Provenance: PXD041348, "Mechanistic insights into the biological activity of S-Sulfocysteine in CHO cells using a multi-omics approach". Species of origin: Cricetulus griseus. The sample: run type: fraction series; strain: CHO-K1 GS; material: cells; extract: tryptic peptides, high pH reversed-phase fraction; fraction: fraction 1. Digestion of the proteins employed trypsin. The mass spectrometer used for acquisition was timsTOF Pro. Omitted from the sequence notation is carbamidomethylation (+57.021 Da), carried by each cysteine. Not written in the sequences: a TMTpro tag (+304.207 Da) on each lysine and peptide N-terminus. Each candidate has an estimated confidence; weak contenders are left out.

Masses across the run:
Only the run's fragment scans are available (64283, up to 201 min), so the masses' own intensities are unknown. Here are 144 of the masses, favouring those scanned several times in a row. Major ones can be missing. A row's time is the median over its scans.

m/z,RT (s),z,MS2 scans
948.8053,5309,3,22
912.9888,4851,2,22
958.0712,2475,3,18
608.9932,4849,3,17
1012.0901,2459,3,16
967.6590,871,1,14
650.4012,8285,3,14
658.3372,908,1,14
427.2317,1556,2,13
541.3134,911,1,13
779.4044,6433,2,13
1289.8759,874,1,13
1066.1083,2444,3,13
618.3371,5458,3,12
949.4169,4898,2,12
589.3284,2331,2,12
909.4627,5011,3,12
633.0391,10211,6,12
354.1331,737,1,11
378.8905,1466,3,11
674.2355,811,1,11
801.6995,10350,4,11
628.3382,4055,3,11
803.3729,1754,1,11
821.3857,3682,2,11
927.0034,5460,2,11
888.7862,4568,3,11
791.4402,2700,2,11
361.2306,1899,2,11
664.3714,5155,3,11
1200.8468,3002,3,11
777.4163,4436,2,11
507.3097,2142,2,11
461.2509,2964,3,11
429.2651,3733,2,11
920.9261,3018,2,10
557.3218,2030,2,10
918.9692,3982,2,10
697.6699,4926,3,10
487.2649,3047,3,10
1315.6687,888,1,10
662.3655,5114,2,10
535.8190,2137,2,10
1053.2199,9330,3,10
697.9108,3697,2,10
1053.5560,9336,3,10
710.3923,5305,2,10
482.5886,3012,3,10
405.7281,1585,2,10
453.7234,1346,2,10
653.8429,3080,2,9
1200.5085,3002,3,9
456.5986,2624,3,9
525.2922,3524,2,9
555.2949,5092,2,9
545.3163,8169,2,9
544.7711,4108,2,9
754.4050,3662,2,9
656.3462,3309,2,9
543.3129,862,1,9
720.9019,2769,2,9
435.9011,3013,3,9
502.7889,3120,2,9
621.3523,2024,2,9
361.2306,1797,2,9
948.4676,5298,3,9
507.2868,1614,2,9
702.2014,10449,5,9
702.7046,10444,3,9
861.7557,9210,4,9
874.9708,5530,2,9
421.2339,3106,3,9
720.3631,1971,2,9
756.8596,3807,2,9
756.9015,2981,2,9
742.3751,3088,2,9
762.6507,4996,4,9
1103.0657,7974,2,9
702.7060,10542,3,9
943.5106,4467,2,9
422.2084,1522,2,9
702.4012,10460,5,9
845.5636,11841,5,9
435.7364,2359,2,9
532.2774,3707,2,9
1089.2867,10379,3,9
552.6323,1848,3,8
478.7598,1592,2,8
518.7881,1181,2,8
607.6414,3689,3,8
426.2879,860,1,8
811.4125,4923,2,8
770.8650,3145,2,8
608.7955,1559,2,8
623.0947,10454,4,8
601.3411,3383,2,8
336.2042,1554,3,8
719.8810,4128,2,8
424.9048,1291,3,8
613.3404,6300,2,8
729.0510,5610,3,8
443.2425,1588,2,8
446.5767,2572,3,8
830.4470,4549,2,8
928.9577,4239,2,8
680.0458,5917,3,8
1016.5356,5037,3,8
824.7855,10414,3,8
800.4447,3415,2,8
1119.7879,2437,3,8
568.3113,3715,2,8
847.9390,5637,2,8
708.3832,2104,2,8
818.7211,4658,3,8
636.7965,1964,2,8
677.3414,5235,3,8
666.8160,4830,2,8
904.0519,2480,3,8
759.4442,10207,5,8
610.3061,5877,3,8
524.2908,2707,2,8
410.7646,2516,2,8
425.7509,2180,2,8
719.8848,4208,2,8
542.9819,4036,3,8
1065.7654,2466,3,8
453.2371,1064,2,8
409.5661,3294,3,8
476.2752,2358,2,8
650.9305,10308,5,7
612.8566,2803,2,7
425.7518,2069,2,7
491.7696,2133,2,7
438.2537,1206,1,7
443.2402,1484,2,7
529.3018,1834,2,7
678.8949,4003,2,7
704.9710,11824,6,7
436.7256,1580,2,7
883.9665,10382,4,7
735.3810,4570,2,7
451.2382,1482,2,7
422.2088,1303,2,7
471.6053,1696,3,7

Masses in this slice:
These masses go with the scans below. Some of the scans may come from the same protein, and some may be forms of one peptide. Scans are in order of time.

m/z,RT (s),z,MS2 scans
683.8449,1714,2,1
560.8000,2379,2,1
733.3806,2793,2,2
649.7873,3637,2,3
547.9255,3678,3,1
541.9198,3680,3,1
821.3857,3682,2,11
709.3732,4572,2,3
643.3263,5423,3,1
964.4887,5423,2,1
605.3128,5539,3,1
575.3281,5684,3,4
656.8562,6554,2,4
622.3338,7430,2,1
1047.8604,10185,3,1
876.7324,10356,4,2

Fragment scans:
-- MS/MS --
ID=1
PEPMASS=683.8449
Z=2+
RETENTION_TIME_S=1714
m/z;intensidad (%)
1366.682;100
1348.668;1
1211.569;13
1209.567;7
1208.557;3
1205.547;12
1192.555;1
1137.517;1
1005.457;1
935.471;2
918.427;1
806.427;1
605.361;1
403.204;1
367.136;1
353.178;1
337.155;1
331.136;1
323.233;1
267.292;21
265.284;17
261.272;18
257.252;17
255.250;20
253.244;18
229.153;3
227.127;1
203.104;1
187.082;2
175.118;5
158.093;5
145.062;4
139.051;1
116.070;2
Peak identities: 175.118 is y1, 918.427 is y10, 1005.457 is y11, 605.361 is b4, 806.427 is b7, 935.471 is b8, 1192.555 is b11, 158.093 is y1-NH3, 1366.682 is precursor
Potential peptides: {"GSGVSGGEEGAR": "90%"}

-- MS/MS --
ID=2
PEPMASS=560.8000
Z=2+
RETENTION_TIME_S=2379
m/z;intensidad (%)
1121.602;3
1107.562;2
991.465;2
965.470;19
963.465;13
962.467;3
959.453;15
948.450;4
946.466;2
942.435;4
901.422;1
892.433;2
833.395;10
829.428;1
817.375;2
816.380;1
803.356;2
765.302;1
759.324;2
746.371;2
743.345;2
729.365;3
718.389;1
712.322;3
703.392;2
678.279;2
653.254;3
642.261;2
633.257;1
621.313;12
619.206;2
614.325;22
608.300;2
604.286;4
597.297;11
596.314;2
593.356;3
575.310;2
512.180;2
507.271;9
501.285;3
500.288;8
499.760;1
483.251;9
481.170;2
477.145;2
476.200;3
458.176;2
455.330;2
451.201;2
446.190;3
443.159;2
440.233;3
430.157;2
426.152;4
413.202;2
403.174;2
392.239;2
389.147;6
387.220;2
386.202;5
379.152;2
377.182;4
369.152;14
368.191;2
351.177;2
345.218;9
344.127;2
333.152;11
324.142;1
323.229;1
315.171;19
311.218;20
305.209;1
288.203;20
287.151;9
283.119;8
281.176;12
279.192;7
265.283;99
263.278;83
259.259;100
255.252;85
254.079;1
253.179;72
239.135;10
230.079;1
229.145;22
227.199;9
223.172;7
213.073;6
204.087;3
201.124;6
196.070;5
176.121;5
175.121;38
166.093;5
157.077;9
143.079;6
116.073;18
Peak identities: 175.121 is y1, 288.203 is y2, 500.288 is y4, 614.325 is y5, 729.365 is y6, 392.239 is b1, 507.271 is b2, 621.313 is b3, 833.395 is b5, 946.466 is b6, 386.202 is y3-NH3, 483.251 is y4-NH3, 596.314 is y5-H2O, 597.297 is y5-NH3, 712.322 is y6-NH3, 604.286 is b3-NH3, 816.380 is b5-NH3
Potential peptides: {"SDNPDLR": "95%"}

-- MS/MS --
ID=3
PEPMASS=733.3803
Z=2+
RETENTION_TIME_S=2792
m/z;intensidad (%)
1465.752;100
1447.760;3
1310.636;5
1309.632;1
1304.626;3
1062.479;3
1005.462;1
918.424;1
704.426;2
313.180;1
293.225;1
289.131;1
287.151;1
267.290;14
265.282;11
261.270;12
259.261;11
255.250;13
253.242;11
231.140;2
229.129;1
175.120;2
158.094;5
Relative to scan 1, the neutral mass is about 99.07 Da heavier. Recurring here: scan 1's y1, y10 and y11. Moved by the same mass: that scan's b4 to 704.426 (b5 here).
Peak identities: 175.120 is y1, 918.424 is y10, 1005.462 is y11, 1062.479 is y12, 704.426 is b5, 158.094 is y1-NH3, 229.129 is y2-NH3, 1465.752 is precursor
Potential peptides: {"VGSGVSGGEEGAR": "90%"}

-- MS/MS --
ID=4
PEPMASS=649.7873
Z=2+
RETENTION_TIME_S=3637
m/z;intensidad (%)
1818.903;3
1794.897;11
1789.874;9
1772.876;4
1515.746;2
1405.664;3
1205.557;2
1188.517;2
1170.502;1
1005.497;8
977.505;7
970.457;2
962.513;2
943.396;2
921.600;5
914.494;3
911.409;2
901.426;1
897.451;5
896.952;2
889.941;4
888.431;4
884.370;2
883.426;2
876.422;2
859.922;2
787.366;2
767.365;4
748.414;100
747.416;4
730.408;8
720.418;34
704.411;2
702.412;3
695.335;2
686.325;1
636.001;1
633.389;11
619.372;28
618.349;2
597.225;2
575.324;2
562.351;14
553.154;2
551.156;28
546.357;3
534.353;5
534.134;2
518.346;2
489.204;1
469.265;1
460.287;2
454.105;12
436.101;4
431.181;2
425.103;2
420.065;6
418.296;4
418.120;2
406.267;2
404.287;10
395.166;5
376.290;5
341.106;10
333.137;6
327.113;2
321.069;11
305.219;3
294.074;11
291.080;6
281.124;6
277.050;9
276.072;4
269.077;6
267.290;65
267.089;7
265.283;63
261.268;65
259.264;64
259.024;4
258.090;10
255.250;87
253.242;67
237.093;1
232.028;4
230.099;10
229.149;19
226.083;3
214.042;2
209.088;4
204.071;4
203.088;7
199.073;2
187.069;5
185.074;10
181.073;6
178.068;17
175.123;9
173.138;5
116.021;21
Peak identities: 294.074 is y2, 454.105 is y3, 551.156 is y4, 562.351 is b3, 619.372 is b4, 748.414 is b5, 1005.497 is b7, 730.408 is b5-H2O, 376.290 is a1, 534.353 is a3, 720.418 is a5, 977.505 is a7, 418.120 is internal-PCC
Potential peptides: {"VGTGEPCCD": "99%"}

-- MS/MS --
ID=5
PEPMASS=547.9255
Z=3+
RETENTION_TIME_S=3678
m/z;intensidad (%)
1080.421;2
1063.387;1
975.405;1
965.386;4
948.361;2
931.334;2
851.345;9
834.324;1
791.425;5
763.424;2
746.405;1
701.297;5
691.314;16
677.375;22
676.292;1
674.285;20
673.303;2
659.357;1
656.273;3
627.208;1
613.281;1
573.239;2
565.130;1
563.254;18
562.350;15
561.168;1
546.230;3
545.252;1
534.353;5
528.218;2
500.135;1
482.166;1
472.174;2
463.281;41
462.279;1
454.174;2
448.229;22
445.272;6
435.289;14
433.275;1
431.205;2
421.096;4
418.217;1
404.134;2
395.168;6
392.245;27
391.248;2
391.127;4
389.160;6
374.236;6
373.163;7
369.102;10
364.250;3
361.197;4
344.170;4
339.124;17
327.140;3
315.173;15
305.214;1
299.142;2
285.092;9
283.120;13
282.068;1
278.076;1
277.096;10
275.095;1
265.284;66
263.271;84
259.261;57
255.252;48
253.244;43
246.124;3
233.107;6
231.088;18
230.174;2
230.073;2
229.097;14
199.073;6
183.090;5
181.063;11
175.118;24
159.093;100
Peak identities: 175.118 is y1, 361.197 is y2, 448.229 is y3, 563.254 is y4, 691.314 is y5, 851.345 is y6, 965.386 is y7, 1080.421 is y8, 392.245 is b1, 463.281 is b2, 562.350 is b3, 677.375 is b4, 791.425 is b5, 344.170 is y2-NH3, 431.205 is y3-NH3, 545.252 is y4-H2O, 546.230 is y4-NH3, 673.303 is y5-H2O, 674.285 is y5-NH3, 834.324 is y6-NH3, 948.361 is y7-NH3, 1063.387 is y8-NH3, 445.272 is b2-H2O, 364.250 is a1, 435.289 is a2, 534.353 is a3, 763.424 is a5, 159.093 is imm. W, 305.214 is cleaved tag
Potential peptides: {"SAVDNCQDSWR": "99%"}

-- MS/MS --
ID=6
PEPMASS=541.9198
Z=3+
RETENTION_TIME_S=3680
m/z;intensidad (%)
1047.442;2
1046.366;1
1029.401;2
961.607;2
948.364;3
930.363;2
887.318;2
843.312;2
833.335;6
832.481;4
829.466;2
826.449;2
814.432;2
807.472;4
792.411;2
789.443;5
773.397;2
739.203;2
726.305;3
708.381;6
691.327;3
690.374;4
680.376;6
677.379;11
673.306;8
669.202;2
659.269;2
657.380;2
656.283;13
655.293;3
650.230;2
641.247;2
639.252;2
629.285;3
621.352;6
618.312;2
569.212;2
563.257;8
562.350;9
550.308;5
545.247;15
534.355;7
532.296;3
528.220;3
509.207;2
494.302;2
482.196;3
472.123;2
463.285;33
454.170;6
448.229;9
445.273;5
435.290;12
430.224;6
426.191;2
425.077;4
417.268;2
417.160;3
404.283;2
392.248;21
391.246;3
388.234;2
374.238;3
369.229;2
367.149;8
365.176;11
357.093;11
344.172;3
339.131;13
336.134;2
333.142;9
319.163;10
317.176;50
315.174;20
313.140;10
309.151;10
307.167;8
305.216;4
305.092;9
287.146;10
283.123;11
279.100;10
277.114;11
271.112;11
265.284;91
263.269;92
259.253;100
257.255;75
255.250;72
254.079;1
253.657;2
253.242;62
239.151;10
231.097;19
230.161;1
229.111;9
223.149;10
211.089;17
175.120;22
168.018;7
Peak identities: no assignments
Potential peptides: none found

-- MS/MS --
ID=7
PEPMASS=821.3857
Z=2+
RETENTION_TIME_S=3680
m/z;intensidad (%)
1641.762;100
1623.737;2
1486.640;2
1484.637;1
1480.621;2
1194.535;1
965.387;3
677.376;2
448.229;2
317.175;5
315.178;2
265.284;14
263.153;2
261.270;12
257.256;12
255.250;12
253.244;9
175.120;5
Same neutral mass as scan 5, at another charge and at about the same time. Recurring here: scan 5's b4, y1, y3 and y7.
Peak identities: 175.120 is y1, 448.229 is y3, 965.387 is y7, 677.376 is b4, 1194.535 is b8, 1641.762 is precursor
Potential peptides: {"SAVDNCQDSWR": "90%"}

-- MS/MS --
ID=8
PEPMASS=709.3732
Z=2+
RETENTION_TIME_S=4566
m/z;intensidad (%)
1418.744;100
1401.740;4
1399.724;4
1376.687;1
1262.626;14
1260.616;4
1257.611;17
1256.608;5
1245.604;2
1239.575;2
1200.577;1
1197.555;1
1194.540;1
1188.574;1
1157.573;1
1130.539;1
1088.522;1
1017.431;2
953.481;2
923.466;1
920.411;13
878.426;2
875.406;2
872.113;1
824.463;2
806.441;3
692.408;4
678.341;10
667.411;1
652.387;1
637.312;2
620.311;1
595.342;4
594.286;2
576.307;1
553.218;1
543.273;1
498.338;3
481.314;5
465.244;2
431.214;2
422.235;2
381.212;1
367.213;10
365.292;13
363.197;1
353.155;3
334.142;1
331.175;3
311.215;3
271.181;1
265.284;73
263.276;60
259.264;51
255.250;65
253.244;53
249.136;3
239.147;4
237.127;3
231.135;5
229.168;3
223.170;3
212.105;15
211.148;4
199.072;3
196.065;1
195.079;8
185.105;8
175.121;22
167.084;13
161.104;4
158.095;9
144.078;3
Peak identities: 175.121 is y1, 498.338 is y4, 824.463 is y7, 465.244 is b1, 594.286 is b2, 920.411 is b5, 1130.539 is b7, 158.095 is y1-NH3, 271.181 is y2-NH3, 481.314 is y4-NH3, 692.408 is y6-NH3, 806.441 is y7-H2O
Potential peptides: {"CEDPNPLIR": "65%"}

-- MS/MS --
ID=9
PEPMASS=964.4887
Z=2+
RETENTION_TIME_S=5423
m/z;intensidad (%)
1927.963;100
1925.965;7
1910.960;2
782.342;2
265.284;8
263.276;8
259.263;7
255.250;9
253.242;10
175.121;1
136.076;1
Peak identities: 175.121 is y1, 782.342 is y7, 1927.963 is precursor, 136.076 is imm. Y
Potential peptides: {"NTGDIIIDGGNSEYR": "60%"}

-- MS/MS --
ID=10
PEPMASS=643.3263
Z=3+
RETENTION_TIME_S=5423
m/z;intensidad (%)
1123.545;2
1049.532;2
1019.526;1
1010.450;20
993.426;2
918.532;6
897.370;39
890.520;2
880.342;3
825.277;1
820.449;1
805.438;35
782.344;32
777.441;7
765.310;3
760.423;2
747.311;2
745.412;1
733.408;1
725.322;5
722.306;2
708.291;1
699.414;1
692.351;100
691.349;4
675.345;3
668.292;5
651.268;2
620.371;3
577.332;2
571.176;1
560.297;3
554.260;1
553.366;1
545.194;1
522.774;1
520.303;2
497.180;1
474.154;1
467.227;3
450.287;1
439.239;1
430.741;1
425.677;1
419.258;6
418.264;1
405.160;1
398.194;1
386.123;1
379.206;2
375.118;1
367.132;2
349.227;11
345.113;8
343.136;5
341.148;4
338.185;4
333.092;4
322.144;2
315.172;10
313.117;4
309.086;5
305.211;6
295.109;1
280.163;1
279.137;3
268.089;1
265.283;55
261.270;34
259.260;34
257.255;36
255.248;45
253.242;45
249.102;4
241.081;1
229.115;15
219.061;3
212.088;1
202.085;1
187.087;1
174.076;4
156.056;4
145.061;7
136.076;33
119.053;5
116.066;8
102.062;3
Peak identities: 338.185 is y2, 467.227 is y3, 554.260 is y4, 668.292 is y5, 725.322 is y6, 782.344 is y7, 897.370 is y8, 1010.450 is y9, 1123.545 is y10, 419.258 is b1, 520.303 is b2, 577.332 is b3, 692.351 is b4, 805.438 is b5, 918.532 is b6, 651.268 is y5-NH3, 708.291 is y6-NH3, 765.310 is y7-NH3, 880.342 is y8-NH3, 993.426 is y9-NH3, 560.297 is b3-NH3, 777.441 is a5, 136.076 is imm. Y
Potential peptides: {"NTGDIIIDGGNSEYR": "99%"}

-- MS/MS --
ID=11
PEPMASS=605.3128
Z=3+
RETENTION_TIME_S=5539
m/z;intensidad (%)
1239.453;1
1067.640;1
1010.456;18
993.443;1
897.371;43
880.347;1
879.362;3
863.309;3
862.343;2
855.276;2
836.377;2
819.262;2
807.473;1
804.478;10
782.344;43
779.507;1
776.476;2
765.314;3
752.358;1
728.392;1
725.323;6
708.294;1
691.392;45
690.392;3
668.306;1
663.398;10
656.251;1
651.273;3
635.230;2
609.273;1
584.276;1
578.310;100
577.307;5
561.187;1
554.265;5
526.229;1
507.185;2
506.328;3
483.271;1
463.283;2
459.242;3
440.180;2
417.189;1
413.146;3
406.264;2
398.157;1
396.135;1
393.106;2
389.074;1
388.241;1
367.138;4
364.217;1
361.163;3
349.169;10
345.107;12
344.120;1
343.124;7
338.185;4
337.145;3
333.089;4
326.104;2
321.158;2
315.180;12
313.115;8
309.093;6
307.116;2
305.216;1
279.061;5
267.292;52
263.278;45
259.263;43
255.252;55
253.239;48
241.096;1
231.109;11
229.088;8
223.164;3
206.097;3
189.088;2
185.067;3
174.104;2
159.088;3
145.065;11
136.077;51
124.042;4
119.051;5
Relative to scan 10, the neutral mass is about 114.04 Da lighter. Recurring here: that scan's y2, y4, y5, y6, y7, y8 and y9. Moved by the same mass: that scan's b2 to 406.264 (b1 here), b3 to 463.283 (b2 here), b4 to 578.310 (b3 here), b5 to 691.392 (b4 here), b6 to 804.478 (b5 here).
Peak identities: 338.185 is y2, 554.265 is y4, 668.306 is y5, 725.323 is y6, 782.344 is y7, 897.371 is y8, 1010.456 is y9, 406.264 is b1, 463.283 is b2, 578.310 is b3, 691.392 is b4, 804.478 is b5, 321.158 is y2-NH3, 651.273 is y5-NH3, 708.294 is y6-NH3, 765.314 is y7-NH3, 879.362 is y8-H2O, 880.347 is y8-NH3, 440.180 is y8-H2O++, 993.443 is y9-NH3, 663.398 is a4, 344.120 is internal-DGGN, 136.077 is imm. Y, 305.216 is cleaved tag
Potential peptides: {"TGDIIIDGGNSEYR": "99%"}

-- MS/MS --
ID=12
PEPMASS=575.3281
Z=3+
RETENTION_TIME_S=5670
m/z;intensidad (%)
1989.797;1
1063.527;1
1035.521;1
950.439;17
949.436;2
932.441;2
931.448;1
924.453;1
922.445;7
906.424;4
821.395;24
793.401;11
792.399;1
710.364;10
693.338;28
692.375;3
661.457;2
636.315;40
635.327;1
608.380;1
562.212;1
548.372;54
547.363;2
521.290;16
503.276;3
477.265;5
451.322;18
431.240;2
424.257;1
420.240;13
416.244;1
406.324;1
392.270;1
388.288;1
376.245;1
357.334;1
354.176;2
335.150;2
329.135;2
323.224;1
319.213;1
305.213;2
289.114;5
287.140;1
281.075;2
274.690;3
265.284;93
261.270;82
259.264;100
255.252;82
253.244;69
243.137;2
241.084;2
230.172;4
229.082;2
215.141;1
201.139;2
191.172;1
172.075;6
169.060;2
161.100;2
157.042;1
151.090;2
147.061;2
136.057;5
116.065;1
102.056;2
Peak identities: 451.322 is y1, 548.372 is y2, 274.690 is y2++, 661.457 is y3, 420.240 is b1, 521.290 is b2, 636.315 is b3, 693.338 is b4, 821.395 is b5, 950.439 is b6, 1063.527 is b7, 503.276 is b2-H2O, 793.401 is a5, 922.445 is a6, 1035.521 is a7, 102.056 is imm. E, 305.213 is cleaved tag
Potential peptides: {"DTDGQELLPK": "99%"}

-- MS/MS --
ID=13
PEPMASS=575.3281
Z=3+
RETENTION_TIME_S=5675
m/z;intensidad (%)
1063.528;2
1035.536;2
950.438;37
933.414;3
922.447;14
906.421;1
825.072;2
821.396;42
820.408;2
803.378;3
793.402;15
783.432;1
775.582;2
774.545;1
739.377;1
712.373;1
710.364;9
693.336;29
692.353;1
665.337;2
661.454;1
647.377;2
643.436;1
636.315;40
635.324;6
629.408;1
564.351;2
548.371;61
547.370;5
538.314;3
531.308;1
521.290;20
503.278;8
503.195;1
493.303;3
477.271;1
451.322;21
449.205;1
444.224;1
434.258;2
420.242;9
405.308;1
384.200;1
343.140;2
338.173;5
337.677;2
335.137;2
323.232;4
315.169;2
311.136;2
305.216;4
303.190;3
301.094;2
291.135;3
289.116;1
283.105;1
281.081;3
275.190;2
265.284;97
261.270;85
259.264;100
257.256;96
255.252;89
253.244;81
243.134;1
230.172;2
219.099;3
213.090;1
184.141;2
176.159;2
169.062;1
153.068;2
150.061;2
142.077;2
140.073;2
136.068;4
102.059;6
The same precursor as scan 12 and at about the same time. Shared peaks include that scan's b3, b4, b5, b6, b7, y1, y2 and y3.
Peak identities: 451.322 is y1, 548.371 is y2, 661.454 is y3, 774.545 is y4, 420.242 is b1, 521.290 is b2, 636.315 is b3, 693.336 is b4, 821.396 is b5, 950.438 is b6, 1063.528 is b7, 503.278 is b2-H2O, 803.378 is b5-H2O, 933.414 is b6-NH3, 793.402 is a5, 922.447 is a6, 305.216 is cleaved tag
Potential peptides: {"DTDGQELLPK": "99%"}

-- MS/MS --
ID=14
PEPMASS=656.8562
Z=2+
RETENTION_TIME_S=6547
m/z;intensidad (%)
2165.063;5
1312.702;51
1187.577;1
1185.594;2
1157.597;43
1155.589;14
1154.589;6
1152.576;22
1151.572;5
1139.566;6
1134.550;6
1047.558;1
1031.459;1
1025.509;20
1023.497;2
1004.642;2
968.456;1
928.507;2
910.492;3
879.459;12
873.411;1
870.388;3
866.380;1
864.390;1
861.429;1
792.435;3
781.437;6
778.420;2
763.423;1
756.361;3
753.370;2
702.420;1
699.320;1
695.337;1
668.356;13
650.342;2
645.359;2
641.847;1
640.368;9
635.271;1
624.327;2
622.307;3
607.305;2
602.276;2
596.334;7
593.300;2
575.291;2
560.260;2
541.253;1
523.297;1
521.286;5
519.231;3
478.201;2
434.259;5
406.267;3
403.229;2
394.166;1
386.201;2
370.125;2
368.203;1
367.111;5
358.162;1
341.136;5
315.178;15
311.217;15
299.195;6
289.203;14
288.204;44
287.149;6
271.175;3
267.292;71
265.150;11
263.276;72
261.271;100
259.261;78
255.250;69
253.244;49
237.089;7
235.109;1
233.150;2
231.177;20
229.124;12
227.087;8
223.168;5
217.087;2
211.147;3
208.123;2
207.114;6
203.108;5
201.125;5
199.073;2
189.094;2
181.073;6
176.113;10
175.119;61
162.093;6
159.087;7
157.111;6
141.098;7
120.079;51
Peak identities: 175.119 is y1, 288.204 is y2, 403.229 is y3, 645.359 is y5, 792.435 is y6, 879.459 is y7, 434.259 is b1, 521.286 is b2, 668.356 is b3, 781.437 is b4, 910.492 is b5, 1025.509 is b6, 271.175 is y2-NH3, 386.201 is y3-NH3, 650.342 is b3-H2O, 763.423 is b4-H2O, 406.267 is a1, 640.368 is a3, 1312.702 is precursor, 358.162 is internal-LED, 120.079 is imm. F
Potential peptides: {"ESFLEDIR": "99%"}

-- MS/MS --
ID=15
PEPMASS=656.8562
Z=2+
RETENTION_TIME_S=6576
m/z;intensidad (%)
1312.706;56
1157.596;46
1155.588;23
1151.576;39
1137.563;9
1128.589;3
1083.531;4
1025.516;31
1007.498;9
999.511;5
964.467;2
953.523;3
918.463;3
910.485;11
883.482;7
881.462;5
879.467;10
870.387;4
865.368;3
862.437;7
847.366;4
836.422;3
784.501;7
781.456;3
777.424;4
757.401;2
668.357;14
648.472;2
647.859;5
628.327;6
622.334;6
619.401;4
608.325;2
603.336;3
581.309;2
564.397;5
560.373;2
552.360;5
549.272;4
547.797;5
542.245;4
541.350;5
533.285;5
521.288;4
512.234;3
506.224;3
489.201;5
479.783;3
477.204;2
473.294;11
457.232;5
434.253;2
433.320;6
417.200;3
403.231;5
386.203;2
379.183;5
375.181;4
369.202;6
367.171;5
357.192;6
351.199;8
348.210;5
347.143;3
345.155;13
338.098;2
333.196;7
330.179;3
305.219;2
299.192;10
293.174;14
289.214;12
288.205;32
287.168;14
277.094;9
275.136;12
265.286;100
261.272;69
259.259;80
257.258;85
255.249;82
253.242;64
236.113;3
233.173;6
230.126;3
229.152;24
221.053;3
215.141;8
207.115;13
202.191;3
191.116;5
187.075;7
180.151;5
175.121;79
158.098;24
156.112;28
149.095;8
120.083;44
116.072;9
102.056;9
The same precursor as scan 14 and at about the same time. The peaks in common include scan 14's b2, b3, b5, b6, y1, y2, y3 and y7.
Peak identities: 175.121 is y1, 288.205 is y2, 403.231 is y3, 879.467 is y7, 434.253 is b1, 521.288 is b2, 668.357 is b3, 781.456 is b4, 910.485 is b5, 1025.516 is b6, 386.203 is y3-NH3, 628.327 is y5-NH3, 862.437 is y7-NH3, 1007.498 is b6-H2O, 647.859 is precursor-H2O++, 1312.706 is precursor, 102.056 is imm. E, 120.083 is imm. F
Potential peptides: {"ESFLEDIR": "99%"}

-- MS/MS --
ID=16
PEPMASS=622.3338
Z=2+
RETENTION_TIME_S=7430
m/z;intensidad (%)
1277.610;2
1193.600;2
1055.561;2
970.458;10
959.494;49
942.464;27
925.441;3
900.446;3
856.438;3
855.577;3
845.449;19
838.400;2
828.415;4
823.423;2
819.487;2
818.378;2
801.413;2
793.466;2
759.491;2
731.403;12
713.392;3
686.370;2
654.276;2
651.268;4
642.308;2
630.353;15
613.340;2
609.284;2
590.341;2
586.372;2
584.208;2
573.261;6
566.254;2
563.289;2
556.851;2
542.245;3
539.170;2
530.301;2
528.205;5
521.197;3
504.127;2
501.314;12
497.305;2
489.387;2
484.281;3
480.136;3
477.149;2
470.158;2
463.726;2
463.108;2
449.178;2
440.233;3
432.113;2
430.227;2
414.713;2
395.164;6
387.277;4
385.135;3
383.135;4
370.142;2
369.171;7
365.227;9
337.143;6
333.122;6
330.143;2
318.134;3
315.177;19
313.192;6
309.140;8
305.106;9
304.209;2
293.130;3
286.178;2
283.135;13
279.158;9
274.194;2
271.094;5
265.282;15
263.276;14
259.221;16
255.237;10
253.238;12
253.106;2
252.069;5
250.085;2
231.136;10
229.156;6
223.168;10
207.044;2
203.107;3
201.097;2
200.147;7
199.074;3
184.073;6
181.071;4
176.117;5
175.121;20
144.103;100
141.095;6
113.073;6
Peak identities: no assignments
Potential peptides: no peptide assigned

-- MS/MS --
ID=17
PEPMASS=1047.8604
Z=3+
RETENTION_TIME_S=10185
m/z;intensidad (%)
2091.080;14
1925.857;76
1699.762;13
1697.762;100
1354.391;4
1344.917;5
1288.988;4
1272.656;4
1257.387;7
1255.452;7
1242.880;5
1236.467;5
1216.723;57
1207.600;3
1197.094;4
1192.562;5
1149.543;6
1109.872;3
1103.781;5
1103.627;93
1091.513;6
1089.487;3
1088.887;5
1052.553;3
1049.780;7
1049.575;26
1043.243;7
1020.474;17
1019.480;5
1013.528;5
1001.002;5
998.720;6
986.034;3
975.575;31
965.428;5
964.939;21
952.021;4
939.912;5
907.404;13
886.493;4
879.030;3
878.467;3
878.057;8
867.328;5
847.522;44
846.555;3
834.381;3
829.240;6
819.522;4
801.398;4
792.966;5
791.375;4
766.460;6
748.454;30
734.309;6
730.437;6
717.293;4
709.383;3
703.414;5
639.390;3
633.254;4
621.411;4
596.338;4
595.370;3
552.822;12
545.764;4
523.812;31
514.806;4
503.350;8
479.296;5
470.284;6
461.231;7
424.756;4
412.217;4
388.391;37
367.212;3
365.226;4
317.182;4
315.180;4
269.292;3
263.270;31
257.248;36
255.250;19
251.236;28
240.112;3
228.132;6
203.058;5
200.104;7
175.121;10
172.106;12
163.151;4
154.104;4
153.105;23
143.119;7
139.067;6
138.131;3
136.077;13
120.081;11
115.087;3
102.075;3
Peak identities: 175.121 is y1, 907.404 is y7, 1020.474 is y8, 1091.513 is y9, 1192.562 is y10, 1697.762 is y14, 1925.857 is y16, 503.350 is b2, 748.454 is b5, 847.522 is b6, 975.575 is b7, 1103.627 is b9, 1216.723 is b10, 730.437 is b5-H2O, 819.522 is a6, 172.106 is internal-QA-CO, 200.104 is internal-QA, 228.132 is internal-VQ, 633.254 is internal-PMPCF, 120.081 is imm. F, 136.077 is imm. Y
Potential peptides: {"VVSTGVQAGIPMPCFTTALSFYDGYR": "90%"}

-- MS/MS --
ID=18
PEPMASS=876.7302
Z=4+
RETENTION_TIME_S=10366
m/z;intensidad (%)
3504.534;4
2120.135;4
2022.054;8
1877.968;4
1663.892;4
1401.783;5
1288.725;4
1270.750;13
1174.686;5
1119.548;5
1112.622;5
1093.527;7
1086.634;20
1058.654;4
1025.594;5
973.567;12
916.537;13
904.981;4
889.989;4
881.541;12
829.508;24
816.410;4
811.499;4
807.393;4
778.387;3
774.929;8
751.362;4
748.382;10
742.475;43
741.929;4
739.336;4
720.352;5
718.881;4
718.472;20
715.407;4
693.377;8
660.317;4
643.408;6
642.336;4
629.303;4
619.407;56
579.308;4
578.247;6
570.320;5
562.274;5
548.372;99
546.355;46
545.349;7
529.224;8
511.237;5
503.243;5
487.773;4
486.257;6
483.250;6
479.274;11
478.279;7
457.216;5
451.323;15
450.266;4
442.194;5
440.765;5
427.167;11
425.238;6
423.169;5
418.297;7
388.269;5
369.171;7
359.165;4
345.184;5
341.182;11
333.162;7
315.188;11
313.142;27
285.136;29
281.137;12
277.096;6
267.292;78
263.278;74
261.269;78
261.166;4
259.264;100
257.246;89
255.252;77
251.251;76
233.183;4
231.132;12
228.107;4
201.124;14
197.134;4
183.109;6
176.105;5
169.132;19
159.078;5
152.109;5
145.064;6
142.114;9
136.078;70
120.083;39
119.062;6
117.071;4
Peak identities: 451.323 is y1, 548.372 is y2, 619.407 is y3, 718.472 is y4, 881.541 is y5, 1025.594 is y7, 1112.622 is y8, 741.929 is y12++, 418.297 is b1, 546.355 is b3, 643.408 is b4, 742.475 is b5, 829.508 is b6, 916.537 is b7, 973.567 is b8, 1086.634 is b9, 1401.783 is b12, 1663.892 is b14, 2022.054 is b18, 811.499 is b6-H2O, 1058.654 is a9, 120.083 is imm. F, 136.078 is imm. Y
Potential peptides: {"LGAPVSSGLSDLFDLTSGVGTLSGSYVAPK": "99%"}

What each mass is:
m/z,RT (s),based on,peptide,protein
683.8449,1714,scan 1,GSGVSGGEEGAR,Pgd
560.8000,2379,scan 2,SDNPDLR,Ap2b1
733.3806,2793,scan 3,VGSGVSGGEEGAR,Pgd
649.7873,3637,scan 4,VGTGEPCCD,Pgd
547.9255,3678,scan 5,SAVDNCQDSWR,Pgd
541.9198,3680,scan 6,no label,-
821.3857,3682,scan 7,SAVDNCQDSWR,Pgd
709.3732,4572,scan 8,CEDPNPLIR (uncertain),"Ap2b1, if the peptide is right"
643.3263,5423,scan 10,NTGDIIIDGGNSEYR,Pgd
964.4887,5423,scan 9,NTGDIIIDGGNSEYR (uncertain),"Pgd, if the peptide is right"
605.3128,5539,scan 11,TGDIIIDGGNSEYR,Pgd
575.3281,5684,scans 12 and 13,DTDGQELLPK,Pgd
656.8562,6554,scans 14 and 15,ESFLEDIR,Pgd
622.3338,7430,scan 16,no label,-
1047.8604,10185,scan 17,VVSTGVQAGIPMPCFTTALSFYDGYR,Pgd
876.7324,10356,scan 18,LGAPVSSGLSDLFDLTSGVGTLSGSYVAPK,a variant or close relative of Ap2b1

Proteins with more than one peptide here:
- Scans 1, 3, 4, 5, 7, 10, 11, 12, 13, 14, 15 and 17: 9 peptides of 6-phosphogluconate dehydrogenase, decarboxylating (Pgd, A0A8C2LHM0). These scans cover residues 93-107, 124-136, 164-172, 244-253, 317-324, 397-407 and 409-434 of its 483 residues. Scan 9 may belong here too.
- Scans 2 and 18: 2 peptides of AP complex subunit beta (Ap2b1, A0A061HW92) or of its close relatives. Scan 8 may belong here too.